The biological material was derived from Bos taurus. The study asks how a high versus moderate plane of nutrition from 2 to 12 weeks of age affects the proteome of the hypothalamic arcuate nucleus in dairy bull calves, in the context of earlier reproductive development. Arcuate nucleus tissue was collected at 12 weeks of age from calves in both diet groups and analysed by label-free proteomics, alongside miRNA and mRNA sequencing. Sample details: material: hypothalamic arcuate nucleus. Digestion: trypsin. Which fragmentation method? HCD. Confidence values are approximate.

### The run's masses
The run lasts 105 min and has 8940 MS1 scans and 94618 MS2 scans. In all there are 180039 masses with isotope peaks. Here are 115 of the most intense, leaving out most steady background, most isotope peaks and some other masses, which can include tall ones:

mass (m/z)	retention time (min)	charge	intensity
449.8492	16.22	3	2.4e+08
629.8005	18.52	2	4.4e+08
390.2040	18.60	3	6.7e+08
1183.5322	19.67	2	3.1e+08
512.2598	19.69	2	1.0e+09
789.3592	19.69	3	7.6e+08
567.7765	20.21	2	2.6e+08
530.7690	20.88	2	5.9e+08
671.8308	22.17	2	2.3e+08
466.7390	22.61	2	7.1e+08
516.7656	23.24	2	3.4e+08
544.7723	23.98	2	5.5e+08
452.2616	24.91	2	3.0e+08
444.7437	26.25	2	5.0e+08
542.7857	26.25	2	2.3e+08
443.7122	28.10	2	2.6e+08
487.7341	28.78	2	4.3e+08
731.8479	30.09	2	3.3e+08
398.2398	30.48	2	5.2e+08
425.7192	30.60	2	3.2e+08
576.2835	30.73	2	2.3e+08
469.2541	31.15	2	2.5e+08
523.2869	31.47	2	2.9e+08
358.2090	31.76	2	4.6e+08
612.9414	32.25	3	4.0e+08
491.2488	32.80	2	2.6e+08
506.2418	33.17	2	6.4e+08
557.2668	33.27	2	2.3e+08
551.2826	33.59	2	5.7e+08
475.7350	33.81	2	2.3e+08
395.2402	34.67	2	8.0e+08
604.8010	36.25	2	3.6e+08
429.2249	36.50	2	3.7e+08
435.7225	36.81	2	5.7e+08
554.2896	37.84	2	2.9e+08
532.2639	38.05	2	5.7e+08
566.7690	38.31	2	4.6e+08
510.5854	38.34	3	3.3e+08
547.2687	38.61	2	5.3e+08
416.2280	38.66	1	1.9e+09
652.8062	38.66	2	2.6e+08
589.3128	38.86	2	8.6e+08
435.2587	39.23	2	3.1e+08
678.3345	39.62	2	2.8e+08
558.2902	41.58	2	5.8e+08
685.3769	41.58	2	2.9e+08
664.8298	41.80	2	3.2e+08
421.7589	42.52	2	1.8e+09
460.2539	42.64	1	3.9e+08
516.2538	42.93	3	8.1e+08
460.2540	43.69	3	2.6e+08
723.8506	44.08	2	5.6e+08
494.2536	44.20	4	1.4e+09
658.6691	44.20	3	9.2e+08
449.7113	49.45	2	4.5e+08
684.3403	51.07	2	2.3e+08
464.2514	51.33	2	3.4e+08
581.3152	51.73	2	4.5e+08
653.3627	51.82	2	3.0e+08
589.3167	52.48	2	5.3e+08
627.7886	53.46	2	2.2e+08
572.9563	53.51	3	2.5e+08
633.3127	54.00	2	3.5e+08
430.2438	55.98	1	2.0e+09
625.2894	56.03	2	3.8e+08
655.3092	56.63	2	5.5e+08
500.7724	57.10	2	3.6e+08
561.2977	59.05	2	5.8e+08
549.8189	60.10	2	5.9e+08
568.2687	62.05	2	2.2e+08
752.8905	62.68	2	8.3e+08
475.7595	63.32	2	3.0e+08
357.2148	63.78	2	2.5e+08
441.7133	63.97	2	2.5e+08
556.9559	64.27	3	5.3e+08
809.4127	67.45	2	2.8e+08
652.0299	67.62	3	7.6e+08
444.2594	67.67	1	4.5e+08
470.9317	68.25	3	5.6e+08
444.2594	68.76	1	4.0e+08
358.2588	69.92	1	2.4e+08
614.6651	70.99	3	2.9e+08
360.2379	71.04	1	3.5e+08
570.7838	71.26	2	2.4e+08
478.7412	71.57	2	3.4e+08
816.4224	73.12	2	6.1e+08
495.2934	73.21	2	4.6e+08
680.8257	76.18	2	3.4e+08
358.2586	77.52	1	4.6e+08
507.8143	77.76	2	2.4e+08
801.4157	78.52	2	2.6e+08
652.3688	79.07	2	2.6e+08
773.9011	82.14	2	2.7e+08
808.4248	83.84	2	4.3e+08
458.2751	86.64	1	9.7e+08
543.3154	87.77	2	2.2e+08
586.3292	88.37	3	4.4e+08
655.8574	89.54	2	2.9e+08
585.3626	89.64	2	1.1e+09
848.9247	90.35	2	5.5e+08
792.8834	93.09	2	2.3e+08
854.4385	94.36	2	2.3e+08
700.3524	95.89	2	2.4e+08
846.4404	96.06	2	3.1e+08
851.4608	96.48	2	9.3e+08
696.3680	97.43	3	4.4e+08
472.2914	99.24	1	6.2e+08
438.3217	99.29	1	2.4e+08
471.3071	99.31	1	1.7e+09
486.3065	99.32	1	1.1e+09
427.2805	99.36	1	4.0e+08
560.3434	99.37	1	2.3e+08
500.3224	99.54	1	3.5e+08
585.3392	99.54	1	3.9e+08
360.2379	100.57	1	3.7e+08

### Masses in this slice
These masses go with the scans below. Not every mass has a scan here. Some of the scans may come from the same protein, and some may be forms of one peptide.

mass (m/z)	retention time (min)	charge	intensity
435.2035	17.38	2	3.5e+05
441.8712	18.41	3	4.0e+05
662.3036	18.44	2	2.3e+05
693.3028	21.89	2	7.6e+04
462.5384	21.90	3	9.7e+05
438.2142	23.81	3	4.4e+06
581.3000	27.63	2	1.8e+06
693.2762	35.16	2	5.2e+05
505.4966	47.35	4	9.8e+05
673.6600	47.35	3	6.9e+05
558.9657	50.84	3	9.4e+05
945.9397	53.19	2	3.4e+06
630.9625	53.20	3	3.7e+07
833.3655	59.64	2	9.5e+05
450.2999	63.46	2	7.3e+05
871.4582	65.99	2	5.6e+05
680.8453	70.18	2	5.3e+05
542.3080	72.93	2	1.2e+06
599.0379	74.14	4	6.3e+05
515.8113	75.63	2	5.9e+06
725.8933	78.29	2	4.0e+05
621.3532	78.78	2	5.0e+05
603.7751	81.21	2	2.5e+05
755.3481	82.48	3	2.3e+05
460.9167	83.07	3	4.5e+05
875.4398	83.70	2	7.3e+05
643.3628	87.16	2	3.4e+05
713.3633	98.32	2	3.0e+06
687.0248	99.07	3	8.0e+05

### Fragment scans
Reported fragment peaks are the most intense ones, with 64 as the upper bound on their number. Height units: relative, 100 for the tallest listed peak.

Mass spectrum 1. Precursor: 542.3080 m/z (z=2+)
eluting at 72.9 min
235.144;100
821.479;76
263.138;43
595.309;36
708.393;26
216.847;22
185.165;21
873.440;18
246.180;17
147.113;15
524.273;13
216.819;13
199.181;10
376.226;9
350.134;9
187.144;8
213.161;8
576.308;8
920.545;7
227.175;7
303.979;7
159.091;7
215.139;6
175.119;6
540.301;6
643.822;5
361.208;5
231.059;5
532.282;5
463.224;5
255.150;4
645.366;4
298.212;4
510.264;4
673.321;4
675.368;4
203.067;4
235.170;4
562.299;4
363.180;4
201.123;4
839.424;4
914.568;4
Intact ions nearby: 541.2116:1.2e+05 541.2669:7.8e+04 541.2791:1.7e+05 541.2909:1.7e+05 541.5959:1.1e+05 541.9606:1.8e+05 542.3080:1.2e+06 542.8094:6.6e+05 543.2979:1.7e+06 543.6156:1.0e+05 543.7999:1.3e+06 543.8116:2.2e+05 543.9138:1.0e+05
Peak identities: y1 (147.11), internal VL-CO (185.17), internal LL-CO (199.18), internal VL (213.16), internal LL (227.18), a2 (235.14), y2 (246.18), b2 (263.14), internal LLA (298.21), internal AYD (350.13), y3 (361.21), b3 (376.23), y4 (524.27), y5 (595.31), y6 (708.39), y7 (821.48), y8 (920.55)
Best hit: YVLLAYDVK
ID confidence: very high

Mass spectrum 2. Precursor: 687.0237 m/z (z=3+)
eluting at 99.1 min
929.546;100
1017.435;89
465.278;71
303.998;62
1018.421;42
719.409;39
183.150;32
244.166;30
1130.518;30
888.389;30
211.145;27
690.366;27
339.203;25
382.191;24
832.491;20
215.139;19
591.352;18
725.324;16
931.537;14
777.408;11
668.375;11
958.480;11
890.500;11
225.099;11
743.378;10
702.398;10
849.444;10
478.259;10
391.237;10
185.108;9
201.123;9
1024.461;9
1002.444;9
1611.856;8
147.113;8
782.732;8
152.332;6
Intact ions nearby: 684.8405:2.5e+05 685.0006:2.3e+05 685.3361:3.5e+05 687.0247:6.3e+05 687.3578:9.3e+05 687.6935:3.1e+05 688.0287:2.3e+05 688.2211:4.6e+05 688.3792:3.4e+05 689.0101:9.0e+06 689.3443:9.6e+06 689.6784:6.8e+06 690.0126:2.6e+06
Peak identities: y1 (147.11), internal LP-CO (183.15), internal LS (201.12), internal LP (211.15), y2 (244.17), internal PLQ (339.20), b3 (382.19), y3 (391.24), y8^2 (465.28), y4 (478.26), y5 (591.35), y6 (719.41), b6 (725.32), y7 (832.49), b7 (888.39), y8 (929.55), b8 (1017.44), b9 (1130.52)
Best hit: MLHIDDYELPLQLSFPK
ID confidence: very high

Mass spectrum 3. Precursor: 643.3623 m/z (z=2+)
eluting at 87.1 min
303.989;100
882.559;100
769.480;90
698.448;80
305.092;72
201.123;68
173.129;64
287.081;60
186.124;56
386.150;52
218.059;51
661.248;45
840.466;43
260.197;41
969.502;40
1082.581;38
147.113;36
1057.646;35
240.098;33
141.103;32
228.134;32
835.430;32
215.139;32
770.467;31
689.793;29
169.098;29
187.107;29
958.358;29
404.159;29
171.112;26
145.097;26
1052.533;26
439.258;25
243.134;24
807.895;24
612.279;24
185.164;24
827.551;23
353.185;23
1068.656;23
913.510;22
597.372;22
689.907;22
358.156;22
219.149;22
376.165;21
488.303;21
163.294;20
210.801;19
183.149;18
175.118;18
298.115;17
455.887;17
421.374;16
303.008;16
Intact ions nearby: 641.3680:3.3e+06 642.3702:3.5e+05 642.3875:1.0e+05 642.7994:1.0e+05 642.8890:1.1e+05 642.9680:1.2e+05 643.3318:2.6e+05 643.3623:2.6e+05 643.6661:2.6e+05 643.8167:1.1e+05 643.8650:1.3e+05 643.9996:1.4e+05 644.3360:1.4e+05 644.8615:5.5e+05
Peak identities: y1 (147.11), b2 (218.06), y2 (260.20), b3-H2O (287.08), b3 (305.09), a4 (376.17), b4-H2O (386.15), b4 (404.16), internal PIID (439.26), y4 (488.30), y6 (698.45), y7 (769.48), y8 (882.56), y10 (1068.66)
Best hit: C[Carbamidomethyl]GSVIAPIIDLK
ID confidence: very high

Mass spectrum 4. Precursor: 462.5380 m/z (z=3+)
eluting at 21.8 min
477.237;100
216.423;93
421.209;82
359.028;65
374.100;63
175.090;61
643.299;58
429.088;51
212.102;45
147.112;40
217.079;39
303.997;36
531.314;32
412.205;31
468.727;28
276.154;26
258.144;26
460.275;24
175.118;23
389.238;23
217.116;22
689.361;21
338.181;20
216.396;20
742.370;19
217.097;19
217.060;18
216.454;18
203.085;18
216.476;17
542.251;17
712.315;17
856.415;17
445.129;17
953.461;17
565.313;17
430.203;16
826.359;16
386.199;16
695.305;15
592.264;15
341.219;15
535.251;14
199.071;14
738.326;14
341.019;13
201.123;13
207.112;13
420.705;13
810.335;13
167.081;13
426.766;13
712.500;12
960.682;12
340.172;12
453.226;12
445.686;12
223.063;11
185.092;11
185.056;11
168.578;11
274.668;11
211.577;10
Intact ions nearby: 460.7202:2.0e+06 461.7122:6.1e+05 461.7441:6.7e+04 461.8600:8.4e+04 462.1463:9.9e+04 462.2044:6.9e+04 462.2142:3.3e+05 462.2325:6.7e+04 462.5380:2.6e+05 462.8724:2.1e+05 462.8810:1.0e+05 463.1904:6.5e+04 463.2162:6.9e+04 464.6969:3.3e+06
Peak identities: y1 (147.11), a2 (175.09), b2 (203.09), y3^2 (207.11), y2-H2O (258.14), y2 (276.15), y8-NH3^2 (468.73), y8^2 (477.24), y4 (542.25), y10^2 (592.26), y5 (643.30), y6 (742.37), y7 (856.42), y8 (953.46)
Best hit: AMDDPNVTEHEK
ID confidence: very high

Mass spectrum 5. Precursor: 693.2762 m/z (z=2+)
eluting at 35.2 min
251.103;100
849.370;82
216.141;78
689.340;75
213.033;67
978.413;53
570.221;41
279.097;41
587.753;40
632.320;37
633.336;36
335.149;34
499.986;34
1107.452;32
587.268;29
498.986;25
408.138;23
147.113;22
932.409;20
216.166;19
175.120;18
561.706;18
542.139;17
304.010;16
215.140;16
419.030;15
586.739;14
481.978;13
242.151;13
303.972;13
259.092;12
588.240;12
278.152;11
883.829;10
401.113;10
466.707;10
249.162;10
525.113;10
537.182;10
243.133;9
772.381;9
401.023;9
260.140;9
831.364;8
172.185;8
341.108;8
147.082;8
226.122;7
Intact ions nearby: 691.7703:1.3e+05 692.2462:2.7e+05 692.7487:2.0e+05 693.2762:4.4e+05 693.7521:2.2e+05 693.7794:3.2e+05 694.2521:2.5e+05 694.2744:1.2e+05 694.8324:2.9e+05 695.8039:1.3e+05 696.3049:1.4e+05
Peak identities: y1 (175.12), a2 (251.10), internal EE (259.09), b2 (279.10), y2 (335.15), b3 (408.14), b4 (537.18), y5 (632.32), y6 (689.34), y7-H2O (831.36), y7 (849.37), y8 (978.41), y9 (1107.45)
Best hit: DYEEC[Carbamidomethyl]GPSIC[Carbamidomethyl]R
ID confidence: very high

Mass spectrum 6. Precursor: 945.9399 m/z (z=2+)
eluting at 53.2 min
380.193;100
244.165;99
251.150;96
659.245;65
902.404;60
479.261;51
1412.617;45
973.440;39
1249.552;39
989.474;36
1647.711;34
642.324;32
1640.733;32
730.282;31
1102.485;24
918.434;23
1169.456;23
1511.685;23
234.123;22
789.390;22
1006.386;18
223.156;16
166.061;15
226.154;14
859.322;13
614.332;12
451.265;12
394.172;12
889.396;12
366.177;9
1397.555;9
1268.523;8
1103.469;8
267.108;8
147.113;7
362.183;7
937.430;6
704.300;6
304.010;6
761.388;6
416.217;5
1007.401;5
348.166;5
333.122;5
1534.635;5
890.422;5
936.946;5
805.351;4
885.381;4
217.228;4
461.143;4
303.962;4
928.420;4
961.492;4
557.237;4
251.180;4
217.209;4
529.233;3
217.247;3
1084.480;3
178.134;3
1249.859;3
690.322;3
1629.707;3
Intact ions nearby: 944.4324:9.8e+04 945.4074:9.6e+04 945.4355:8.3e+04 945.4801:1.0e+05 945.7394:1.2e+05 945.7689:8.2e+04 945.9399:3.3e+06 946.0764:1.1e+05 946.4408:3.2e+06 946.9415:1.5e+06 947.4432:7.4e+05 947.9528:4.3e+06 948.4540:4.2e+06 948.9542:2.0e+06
Peak identities: y1 (147.11), a2 (223.16), y2-H2O (226.15), y2 (244.17), b2 (251.15), internal HE (267.11), internal HEV-H2O (348.17), b3-H2O (362.18), internal HEV (366.18), b3 (380.19), y4 (416.22), a4 (451.27), internal C[Carbamidomethyl]QGD (461.14), b4 (479.26), a5 (614.33), b5 (642.32), internal PTC[Carbamidomethyl]QGD (659.25), y6 (704.30), b6 (789.39), y7 (805.35), y8-NH3 (885.38), y15^2 (889.40), y8 (902.40), b7 (918.43), parent-NH3^2 (937.43), y9 (973.44), b8 (989.47), y10-H2O (1084.48), y10 (1102.49), y11 (1249.55), y12 (1412.62), y13 (1511.69), b14-H2O (1629.71), y14 (1640.73), b14 (1647.71)
Best hit: LHEVYFEAPTC[Carbamidomethyl]QGDPK
ID confidence: very high

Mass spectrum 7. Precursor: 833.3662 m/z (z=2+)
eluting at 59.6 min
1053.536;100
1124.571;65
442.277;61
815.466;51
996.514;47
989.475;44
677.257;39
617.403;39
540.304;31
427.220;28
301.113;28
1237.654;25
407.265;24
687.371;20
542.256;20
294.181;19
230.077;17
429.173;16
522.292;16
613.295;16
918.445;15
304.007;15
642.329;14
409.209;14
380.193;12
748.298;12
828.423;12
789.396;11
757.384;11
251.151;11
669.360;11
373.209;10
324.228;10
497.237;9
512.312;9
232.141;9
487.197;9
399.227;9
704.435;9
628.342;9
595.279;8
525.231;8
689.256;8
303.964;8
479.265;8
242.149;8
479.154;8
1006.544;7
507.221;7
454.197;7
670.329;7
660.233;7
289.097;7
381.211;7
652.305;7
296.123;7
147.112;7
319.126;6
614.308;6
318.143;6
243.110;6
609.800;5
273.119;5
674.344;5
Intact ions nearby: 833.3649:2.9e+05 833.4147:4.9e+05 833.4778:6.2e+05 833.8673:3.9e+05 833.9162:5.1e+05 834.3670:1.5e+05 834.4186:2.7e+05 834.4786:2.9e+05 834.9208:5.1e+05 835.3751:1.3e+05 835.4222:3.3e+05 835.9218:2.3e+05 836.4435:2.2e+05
Compared with scan 6, the neutral mass is about 225.15 Da lighter. Recurring here: that scan's b2, b3, b4, b5, b6, b7 and b8. Moved by the same mass: scan 6's y6 to 479.15 (y4 here), y8 to 677.26 (y6 here), y9 to 748.30 (y7 here).
Peak identities: b2 (251.15), y3-H2O (301.11), y3 (319.13), b3 (380.19), y4 (479.15), b4 (479.27), b5 (642.33), y6-NH3 (660.23), y6 (677.26), y7 (748.30), b6 (789.40), b7 (918.45), b8 (989.48)
Best hit: LHEVYFEAPTC[Carbamidomethyl]QGD
ID confidence: very high

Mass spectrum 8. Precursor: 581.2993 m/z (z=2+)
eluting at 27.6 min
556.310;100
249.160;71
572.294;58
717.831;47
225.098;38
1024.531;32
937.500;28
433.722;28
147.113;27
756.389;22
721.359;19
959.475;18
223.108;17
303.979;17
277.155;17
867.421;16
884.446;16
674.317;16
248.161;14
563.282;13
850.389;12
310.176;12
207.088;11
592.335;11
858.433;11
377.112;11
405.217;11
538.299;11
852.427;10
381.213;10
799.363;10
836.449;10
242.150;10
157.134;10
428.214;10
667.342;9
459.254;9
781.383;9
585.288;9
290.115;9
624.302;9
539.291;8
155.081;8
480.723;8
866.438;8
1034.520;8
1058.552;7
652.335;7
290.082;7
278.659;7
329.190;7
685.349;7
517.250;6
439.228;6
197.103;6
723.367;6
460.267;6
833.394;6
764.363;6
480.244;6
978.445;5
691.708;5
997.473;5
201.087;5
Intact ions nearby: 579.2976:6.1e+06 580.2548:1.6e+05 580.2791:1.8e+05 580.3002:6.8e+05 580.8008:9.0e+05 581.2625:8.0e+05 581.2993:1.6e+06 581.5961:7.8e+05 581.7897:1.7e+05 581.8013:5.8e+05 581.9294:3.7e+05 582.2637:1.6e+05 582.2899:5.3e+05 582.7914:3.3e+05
Peak identities: y1 (147.11), a2 (197.10), b2-H2O (207.09), b2 (225.10), y2 (310.18), y3 (381.21), b4 (439.23), b5 (538.30), parent-H2O^2 (572.29), y5 (624.30), b6 (652.34), y6 (723.37), b7-NH3 (764.36), b7 (781.38), y7 (836.45), b8 (852.43), y8 (937.50), b9-H2O (997.47), y9 (1024.53)
Best hit: HSTLVNEAYK
ID confidence: very high
Further peaks fit a co-eluting peptide: YIQAEPPTNK, charge 2, m/z 580.80; its peaks: b2 (277.16), y4 (459.25), y5 (556.31), y6 (685.35), y7 (756.39), y8 (884.45)

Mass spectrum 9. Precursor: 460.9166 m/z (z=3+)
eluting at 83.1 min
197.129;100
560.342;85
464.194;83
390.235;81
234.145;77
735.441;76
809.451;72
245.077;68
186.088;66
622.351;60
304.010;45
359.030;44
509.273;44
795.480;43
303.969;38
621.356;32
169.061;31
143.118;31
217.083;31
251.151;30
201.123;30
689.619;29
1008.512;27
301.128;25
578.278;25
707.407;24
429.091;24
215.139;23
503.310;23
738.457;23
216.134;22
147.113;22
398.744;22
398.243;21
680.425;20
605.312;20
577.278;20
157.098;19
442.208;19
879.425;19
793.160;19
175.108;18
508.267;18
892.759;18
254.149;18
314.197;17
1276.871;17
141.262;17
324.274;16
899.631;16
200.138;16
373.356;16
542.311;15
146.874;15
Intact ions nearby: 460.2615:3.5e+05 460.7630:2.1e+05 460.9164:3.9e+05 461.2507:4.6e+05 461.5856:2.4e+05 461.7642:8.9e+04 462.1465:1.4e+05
Peak identities: y1 (147.11), y2-H2O (216.13), y2 (234.15), y4 (390.24), b3 (464.19), y6 (560.34), b4 (577.28), y7 (707.41)
Best hit: YYHLPFGLGVSK
ID confidence: very high

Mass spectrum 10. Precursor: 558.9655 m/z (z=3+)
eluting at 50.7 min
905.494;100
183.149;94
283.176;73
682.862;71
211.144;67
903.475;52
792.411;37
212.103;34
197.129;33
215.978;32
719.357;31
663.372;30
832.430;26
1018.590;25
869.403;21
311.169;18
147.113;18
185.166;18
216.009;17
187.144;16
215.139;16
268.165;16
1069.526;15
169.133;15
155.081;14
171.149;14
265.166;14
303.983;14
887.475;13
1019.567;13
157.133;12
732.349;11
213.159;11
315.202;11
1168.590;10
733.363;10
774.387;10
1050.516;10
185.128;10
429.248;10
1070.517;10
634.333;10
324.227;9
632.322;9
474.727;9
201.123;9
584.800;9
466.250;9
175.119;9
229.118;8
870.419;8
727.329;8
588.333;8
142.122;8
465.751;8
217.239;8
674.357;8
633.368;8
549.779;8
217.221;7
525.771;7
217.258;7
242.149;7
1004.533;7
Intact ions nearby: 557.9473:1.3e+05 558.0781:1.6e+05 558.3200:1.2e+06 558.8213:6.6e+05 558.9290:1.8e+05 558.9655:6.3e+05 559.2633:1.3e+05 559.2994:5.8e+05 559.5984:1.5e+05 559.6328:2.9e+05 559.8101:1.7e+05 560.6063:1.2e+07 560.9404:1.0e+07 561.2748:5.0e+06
Peak identities: y1 (147.11), b2 (155.08), y2-NH3 (201.12), b3 (212.10), a4 (283.18), b4 (311.17), y3 (315.20), y4 (429.25), y11^2 (584.80), internal PVVSLH (633.37), y12^2 (634.33), y13-NH3^2 (674.36), y13^2 (682.86), y7 (732.35), y8 (869.40), y10 (1069.53), y11 (1168.59)
Best hit: GPGVPVVSLHSTDNPAK
ID confidence: very high

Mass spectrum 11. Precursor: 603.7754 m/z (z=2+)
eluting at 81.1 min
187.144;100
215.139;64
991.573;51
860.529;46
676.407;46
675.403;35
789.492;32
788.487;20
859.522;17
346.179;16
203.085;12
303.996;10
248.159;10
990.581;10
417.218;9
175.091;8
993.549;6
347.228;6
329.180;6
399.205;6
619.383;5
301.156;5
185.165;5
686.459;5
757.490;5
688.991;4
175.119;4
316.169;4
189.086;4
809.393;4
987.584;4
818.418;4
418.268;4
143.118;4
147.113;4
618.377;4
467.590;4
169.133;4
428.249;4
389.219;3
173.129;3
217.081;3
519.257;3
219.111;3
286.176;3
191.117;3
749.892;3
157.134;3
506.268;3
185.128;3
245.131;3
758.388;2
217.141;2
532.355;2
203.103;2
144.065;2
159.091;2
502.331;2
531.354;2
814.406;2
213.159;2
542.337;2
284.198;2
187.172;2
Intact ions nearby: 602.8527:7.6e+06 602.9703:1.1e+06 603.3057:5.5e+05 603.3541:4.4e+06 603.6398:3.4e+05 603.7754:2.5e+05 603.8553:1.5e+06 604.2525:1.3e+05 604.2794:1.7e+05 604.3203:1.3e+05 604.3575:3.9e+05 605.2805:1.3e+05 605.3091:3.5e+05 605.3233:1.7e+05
Peak identities: y1 (147.11), imm W (159.09), a2 (189.09), b2 (217.08), y2-NH3 (316.17), y4 (519.26), y6 (818.42)
Best hit: DTGDWLGEWK
ID confidence: high
Further peaks fit a co-eluting peptide: TLMALGSLAVTK, charge 2, m/z 602.85; its peaks: b2 (215.14), y2 (248.16), b3 (346.18), y3 (347.23), b4 (417.22), y4 (418.27), y7 (675.40), y8 (788.49), y9 (859.52)

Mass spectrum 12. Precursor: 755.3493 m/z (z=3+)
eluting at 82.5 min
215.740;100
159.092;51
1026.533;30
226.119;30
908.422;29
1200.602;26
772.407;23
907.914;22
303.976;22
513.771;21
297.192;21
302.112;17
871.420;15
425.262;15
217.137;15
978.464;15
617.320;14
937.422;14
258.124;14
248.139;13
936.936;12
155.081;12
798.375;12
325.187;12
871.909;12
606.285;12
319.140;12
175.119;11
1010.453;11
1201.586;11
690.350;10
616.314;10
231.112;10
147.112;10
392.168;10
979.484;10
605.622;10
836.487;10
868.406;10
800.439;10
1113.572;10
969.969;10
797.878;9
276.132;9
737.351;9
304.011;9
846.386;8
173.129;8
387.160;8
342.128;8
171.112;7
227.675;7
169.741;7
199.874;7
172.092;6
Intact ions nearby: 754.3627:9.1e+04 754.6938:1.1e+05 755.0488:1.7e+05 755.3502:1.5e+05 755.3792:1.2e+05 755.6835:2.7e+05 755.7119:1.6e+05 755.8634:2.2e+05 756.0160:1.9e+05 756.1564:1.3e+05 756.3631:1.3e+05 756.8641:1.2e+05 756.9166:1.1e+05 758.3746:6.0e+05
Peak identities: y1 (175.12), a2 (248.14), b2-H2O (258.12), b2 (276.13), internal PED (342.13), y3 (425.26), y8^2 (513.77), y12^2 (737.35), y6 (800.44), y15^2 (907.91), y15^2 iso1 (908.42), y8 (1026.53), y9 (1113.57), y10 (1200.60)
Best hit: QFSSPEDC[Carbamidomethyl]LSSPEFLDHIR
ID confidence: very high

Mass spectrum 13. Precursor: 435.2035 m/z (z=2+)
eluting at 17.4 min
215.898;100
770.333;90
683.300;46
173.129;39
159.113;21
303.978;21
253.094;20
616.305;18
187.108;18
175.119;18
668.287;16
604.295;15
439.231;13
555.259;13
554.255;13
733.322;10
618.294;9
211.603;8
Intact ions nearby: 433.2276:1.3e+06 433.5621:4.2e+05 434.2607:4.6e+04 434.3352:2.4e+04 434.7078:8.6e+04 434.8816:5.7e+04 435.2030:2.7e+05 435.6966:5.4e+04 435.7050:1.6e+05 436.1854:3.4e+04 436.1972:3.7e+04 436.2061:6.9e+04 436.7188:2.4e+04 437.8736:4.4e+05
Peak identities: a2 (159.11), y1 (175.12), b2 (187.11), y3 (439.23), y4 (554.26), y5 (683.30), y6 (770.33)
Best hit: VSEDTYR
ID confidence: very high

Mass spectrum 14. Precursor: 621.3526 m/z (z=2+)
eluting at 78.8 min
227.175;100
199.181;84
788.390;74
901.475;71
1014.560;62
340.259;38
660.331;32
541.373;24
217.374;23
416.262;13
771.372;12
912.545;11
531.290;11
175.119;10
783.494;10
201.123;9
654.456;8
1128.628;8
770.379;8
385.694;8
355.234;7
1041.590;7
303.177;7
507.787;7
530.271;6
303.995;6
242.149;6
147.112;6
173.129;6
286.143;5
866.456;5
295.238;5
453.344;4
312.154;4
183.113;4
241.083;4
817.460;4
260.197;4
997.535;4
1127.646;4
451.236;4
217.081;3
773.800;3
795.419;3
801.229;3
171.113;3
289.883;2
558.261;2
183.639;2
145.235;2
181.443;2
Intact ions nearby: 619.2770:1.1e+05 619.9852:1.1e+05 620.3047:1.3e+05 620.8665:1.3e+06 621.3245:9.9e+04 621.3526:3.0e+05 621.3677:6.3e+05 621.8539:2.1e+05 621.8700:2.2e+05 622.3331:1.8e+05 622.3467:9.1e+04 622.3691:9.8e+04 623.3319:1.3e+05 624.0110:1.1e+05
Peak identities: y1 (147.11), a2 (173.13), b2-H2O (183.11), b2 (201.12), y2 (260.20), b3-H2O (312.15), y5 (541.37), y6 (654.46), y7 (783.49), y8 (912.55), y9 (1041.59), y10 (1128.63)
Best hit: LSEEELPAILK
ID confidence: high

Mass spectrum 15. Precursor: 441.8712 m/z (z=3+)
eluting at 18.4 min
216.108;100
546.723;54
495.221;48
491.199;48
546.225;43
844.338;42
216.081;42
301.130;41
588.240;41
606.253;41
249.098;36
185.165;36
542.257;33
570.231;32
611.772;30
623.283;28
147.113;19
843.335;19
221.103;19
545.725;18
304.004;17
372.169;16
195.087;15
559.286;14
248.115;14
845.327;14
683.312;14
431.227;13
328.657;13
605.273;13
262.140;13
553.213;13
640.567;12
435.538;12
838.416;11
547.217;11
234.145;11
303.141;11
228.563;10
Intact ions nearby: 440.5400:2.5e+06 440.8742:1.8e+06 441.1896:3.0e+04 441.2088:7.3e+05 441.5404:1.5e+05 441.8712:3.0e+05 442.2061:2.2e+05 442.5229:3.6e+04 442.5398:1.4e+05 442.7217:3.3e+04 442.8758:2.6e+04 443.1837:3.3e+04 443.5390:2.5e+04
Peak identities: y1 (147.11), y2 (234.15), y4^2 (248.12), b2 (301.13), y5-H2O^2 (303.14), b3 (372.17), y4-CH4SO (431.23), y4 (495.22), y5-CH4SO (559.29), b5-H2O (570.23), b5 (588.24), y5-H2O (605.27), y5-NH3 (606.25), y5 (623.28), b6-H2O (683.31)
Best hit: YHAESLQNM[Oxidation]SK
ID confidence: very high

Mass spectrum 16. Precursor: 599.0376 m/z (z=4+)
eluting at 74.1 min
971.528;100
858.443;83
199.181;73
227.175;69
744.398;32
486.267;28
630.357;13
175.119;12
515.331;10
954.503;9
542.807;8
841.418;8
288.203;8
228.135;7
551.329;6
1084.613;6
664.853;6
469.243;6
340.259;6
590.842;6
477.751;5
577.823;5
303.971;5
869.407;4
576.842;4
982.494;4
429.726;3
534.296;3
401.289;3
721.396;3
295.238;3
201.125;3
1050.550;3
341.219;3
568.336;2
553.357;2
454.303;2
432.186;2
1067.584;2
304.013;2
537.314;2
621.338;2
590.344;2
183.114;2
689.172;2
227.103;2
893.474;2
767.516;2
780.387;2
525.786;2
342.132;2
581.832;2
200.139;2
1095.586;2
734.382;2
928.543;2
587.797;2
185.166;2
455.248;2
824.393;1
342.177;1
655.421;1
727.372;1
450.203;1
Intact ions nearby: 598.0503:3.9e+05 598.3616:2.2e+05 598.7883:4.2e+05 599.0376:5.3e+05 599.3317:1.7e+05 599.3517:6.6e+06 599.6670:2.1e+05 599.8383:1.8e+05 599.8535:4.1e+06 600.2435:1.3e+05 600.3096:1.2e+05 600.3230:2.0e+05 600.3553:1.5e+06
Peak identities: y3-NH3^2 (200.14), b4-H2O (432.19), b4 (450.20), y4 (553.36), y9^2 (577.82), y10^2 (621.34), y11^2 (664.85), y12^2 (721.40), y7 (928.54)
Best hit: QFSSPEDC[Carbamidomethyl]LSSPEFLDHIRK via the M+1 peak
ID confidence: high

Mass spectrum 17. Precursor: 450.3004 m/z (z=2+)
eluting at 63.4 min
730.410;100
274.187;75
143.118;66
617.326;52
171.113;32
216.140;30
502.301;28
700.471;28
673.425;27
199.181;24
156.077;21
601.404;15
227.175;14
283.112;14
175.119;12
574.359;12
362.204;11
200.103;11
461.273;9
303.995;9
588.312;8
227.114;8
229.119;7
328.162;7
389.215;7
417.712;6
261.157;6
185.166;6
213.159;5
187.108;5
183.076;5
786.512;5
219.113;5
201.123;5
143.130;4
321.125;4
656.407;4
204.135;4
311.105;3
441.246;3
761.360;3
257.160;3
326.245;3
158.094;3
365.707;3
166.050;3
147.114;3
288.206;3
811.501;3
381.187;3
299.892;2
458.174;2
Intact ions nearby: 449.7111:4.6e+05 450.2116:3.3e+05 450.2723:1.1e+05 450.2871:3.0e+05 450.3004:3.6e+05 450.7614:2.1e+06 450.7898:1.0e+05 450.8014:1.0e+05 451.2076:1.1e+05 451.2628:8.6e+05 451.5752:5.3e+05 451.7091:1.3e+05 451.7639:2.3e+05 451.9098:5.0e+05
Peak identities: y1 (147.11), y2-NH3 (187.11), a2 (199.18), y2 (204.14), b2 (227.18), y3 (261.16), b3 (326.25), y4 (362.20), y5 (461.27), y6 (574.36), y7-NH3 (656.41), y7 (673.43), y8 (786.51)
Best hit: LLVLVTGGK
ID confidence: very high

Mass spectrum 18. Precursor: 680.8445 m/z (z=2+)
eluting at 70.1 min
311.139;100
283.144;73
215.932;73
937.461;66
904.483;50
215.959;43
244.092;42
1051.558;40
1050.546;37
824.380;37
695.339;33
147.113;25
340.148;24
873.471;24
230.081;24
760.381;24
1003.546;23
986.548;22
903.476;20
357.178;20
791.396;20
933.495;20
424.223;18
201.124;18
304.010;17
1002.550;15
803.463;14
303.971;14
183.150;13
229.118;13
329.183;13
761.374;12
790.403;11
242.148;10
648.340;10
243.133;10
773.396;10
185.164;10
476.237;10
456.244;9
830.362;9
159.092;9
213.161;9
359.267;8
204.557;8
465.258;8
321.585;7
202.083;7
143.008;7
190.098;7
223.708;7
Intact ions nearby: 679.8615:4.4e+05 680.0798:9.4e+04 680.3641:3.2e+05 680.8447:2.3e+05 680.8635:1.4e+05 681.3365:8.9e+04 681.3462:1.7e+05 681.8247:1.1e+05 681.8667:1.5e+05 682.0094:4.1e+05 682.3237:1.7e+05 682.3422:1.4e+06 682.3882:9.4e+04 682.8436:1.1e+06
Peak identities: y1 (147.11), a2 (283.14), b2 (311.14), b3 (424.22), b5-H2O (648.34), y6 (695.34), y7-CH4SO (760.38), y7 (824.38), y8-CH4SO (873.47), y8 (937.46), y9-CH4SO (986.55), y9 (1050.55), y9 iso1 (1051.56)
Best hit: YFILESNSM[Oxidation]LK
ID confidence: very high
Further peaks fit a co-eluting peptide: GADLVLNSLAEEK, charge 2, m/z 679.86; its peaks: b3 (244.09), b4 (357.18), b5 (456.24), y4 (476.24), y8 (903.48), y9 (1002.55)

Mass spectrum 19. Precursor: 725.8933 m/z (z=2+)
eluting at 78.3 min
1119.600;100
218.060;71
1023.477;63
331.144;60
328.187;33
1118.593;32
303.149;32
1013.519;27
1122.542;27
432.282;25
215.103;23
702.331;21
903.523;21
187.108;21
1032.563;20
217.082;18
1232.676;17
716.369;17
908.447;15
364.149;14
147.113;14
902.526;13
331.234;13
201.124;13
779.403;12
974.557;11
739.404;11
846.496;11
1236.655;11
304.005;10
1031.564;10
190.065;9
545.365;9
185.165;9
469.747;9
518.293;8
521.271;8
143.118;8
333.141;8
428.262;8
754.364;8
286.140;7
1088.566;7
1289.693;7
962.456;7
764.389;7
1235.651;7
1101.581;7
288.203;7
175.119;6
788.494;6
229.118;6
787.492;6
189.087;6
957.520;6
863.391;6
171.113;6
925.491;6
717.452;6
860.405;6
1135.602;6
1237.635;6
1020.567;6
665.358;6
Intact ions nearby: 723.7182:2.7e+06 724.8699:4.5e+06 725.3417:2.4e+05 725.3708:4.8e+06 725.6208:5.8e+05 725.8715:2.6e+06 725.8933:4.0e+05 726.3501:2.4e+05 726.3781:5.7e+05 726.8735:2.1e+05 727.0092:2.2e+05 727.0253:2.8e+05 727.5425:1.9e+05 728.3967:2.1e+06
Peak identities: y1 (147.11), a2 (189.09), y2-NH3 (201.12), b2 (217.08), y3 (331.23), b3 (364.15), y7 (717.45), y8 (846.50), y9-NH3 (957.52), y9 (974.56)
Best hit: SEFLQESSLVLAK
ID confidence: high
Further peaks fit a co-eluting peptide: VDLVDENFTELR, charge 2, m/z 725.37; its peaks: y1 (175.12), b2 (215.10), y2 (288.20), b3 (328.19), y4 (518.29), y5 (665.36), y6 (779.40), y7 (908.45), y8 (1023.48), y9 (1122.54)

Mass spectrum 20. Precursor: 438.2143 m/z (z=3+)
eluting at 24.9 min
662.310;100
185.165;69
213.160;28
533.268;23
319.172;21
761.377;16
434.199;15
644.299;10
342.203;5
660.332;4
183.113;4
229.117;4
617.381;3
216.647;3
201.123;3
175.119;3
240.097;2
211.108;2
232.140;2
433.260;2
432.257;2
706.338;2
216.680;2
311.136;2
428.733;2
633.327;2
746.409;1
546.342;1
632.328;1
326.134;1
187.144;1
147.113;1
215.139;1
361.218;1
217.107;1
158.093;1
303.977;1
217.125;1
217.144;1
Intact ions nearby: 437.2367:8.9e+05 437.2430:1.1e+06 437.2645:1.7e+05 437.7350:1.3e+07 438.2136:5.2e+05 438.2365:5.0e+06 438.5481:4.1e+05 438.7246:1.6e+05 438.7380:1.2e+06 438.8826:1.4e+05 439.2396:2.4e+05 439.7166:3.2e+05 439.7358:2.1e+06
Peak identities: no ion series assigned
Best hit: unknown

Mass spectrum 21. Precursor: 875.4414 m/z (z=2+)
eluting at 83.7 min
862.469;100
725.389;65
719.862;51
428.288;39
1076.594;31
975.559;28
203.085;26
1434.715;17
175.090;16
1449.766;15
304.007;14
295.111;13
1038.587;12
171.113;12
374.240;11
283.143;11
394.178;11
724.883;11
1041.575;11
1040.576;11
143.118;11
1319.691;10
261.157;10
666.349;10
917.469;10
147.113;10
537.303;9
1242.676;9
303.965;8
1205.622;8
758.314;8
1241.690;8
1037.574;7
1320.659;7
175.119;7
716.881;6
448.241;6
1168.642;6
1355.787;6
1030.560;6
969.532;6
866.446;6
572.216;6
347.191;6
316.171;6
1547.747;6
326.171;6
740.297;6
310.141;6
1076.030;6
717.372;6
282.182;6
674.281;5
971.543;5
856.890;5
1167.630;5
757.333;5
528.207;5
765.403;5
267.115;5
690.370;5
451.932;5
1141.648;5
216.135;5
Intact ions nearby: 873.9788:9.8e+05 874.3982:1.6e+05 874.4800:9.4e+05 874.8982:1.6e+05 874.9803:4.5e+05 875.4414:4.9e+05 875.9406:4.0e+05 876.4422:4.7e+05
Peak identities: internal LG-CO (143.12), y1 (147.11), internal LG (171.11), a2 (175.09), b2 (203.09), y3 (261.16), b3 (316.17), internal PVE (326.17), y4 (374.24), b5-NH3 (528.21), y5 (537.30), y6 (666.35), b6 (674.28), b7-H2O (757.33), b7-NH3 (758.31), y7 (765.40), y8 (862.47), parent-H2O^2 (866.45), y9 (975.56), y10 (1076.59), y11 (1205.62), y12 (1319.69), y13 (1434.72)
Best hit: AMIDNETLPVEYLGGK
ID confidence: very high

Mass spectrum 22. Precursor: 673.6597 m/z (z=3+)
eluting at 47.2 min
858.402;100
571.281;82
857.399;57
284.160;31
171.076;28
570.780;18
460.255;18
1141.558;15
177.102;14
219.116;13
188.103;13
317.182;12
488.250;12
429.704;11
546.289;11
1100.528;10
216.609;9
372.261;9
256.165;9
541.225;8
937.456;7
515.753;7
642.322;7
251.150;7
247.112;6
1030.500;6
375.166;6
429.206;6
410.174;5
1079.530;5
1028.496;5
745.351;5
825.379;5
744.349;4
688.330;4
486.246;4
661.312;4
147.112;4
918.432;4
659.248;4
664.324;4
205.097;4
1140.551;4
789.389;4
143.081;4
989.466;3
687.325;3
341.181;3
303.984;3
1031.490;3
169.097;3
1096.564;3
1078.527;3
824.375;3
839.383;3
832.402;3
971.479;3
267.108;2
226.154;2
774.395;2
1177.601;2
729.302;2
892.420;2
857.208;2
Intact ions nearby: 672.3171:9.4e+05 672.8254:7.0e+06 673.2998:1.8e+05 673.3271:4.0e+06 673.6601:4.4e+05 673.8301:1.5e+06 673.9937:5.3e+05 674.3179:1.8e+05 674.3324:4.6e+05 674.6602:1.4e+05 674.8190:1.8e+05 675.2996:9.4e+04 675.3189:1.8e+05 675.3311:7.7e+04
Relative to scan 6, this peptide measures about 128.09 Da heavier. The peaks in common include that scan's b2, b5, b6, b7, b8 and y1. Moved by the same mass: that scan's y2 to 372.26 (y3 here), y6 to 832.40 (y7 here), y8 to 1030.50 (y9 here).
Peak identities: y1 (147.11), b2 (251.15), y3 (372.26), y9^2 (515.75), b5 (642.32), b6 (789.39), y7 (832.40), b7 (918.43), b8 (989.47), y9 (1030.50)
Best hit: LHEVYFEAPTC[Carbamidomethyl]QGDPKK
ID confidence: high

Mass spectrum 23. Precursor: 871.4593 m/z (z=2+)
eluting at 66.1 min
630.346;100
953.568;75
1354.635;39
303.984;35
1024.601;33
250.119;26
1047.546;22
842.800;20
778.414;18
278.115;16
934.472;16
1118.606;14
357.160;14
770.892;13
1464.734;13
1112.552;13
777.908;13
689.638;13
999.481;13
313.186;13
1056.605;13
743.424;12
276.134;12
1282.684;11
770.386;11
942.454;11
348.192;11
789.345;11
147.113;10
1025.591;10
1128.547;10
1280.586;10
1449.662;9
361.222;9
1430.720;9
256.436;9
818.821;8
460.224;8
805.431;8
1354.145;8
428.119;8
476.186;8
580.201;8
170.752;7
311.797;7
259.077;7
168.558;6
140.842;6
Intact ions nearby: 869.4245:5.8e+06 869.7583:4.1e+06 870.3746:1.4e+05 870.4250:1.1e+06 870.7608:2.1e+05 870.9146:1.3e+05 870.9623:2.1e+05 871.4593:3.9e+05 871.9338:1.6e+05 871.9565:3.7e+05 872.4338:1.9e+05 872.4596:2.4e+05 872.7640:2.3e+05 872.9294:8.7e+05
Peak identities: y1 (147.11), b3 (313.19), b4 (460.22), y6 (630.35), y7 (743.42), y14-H2O^2 (770.39), y14-NH3^2 (770.89), b7 (789.35), y9 (953.57), b9 (999.48), y10 (1024.60), b10 (1112.55), y12 (1282.68)
Best hit: LAQM[Oxidation]EEAPLLPGESIK
ID confidence: high

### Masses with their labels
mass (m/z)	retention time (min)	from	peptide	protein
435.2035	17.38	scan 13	VSEDTYR	CRAT
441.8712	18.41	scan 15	YHAESLQNM[Oxidation]SK	HEXIM1
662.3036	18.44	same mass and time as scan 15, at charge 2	YHAESLQNM[Oxidation]SK	HEXIM1
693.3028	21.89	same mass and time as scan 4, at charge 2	AMDDPNVTEHEK	CRAT
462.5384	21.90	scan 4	AMDDPNVTEHEK	CRAT
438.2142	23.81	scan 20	unassigned	-
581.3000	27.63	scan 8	HSTLVNEAYK	HSCB
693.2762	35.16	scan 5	DYEEC[Carbamidomethyl]GPSIC[Carbamidomethyl]R	ACTR3B
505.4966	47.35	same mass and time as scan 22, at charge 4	LHEVYFEAPTC[Carbamidomethyl]QGDPKK	SYP
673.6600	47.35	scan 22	LHEVYFEAPTC[Carbamidomethyl]QGDPKK	SYP
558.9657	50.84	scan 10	GPGVPVVSLHSTDNPAK	DPP10
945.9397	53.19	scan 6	LHEVYFEAPTC[Carbamidomethyl]QGDPK	SYP
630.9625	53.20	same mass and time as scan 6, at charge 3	LHEVYFEAPTC[Carbamidomethyl]QGDPK	SYP
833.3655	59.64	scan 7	LHEVYFEAPTC[Carbamidomethyl]QGD	SYP
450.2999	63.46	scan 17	LLVLVTGGK	COL6A3
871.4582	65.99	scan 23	LAQM[Oxidation]EEAPLLPGESIK	MTMR1
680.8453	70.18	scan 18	YFILESNSM[Oxidation]LK	DPP10
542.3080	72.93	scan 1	YVLLAYDVK	DPP10
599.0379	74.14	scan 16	QFSSPEDC[Carbamidomethyl]LSSPEFLDHIRK via the M+1 peak	NGB
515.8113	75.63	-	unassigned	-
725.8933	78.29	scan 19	SEFLQESSLVLAK	TTC7B
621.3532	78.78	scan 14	LSEEELPAILK	SH3BP1
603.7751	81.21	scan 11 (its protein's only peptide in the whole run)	DTGDWLGEWK	NHLRC3 (rests on one peptide)
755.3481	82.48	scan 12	QFSSPEDC[Carbamidomethyl]LSSPEFLDHIR	NGB
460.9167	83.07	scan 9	YYHLPFGLGVSK	CYP7B1
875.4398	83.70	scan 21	AMIDNETLPVEYLGGK	CRAT
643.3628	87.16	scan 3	C[Carbamidomethyl]GSVIAPIIDLK	DPP10
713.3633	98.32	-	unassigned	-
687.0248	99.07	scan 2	MLHIDDYELPLQLSFPK	DPP10

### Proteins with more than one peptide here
- Scans 1, 2, 3, 10 and 18: 5 peptides of Dipeptidyl-peptidase 10 (DPP10, A0JNH8). These scans cover residues 139-147, 521-548, 563-579 and 696-707 of its 822 residues.
- Scans 4, 13 and 21: 3 peptides of Carnitine O-acetyltransferase (CRAT, Q08DN5). These scans cover residues 151-166, 295-301 and 481-492 of its 626 residues.
- Scans 6, 7 and 22: 3 peptides of Synaptophysin (SYP, P20488). These scans cover residues 77-93 of its 313 residues.
- Scans 12 and 16: 2 peptides of Neuroglobin (NGB, Q6WZ19). These scans cover residues 48-67 of its 151 residues.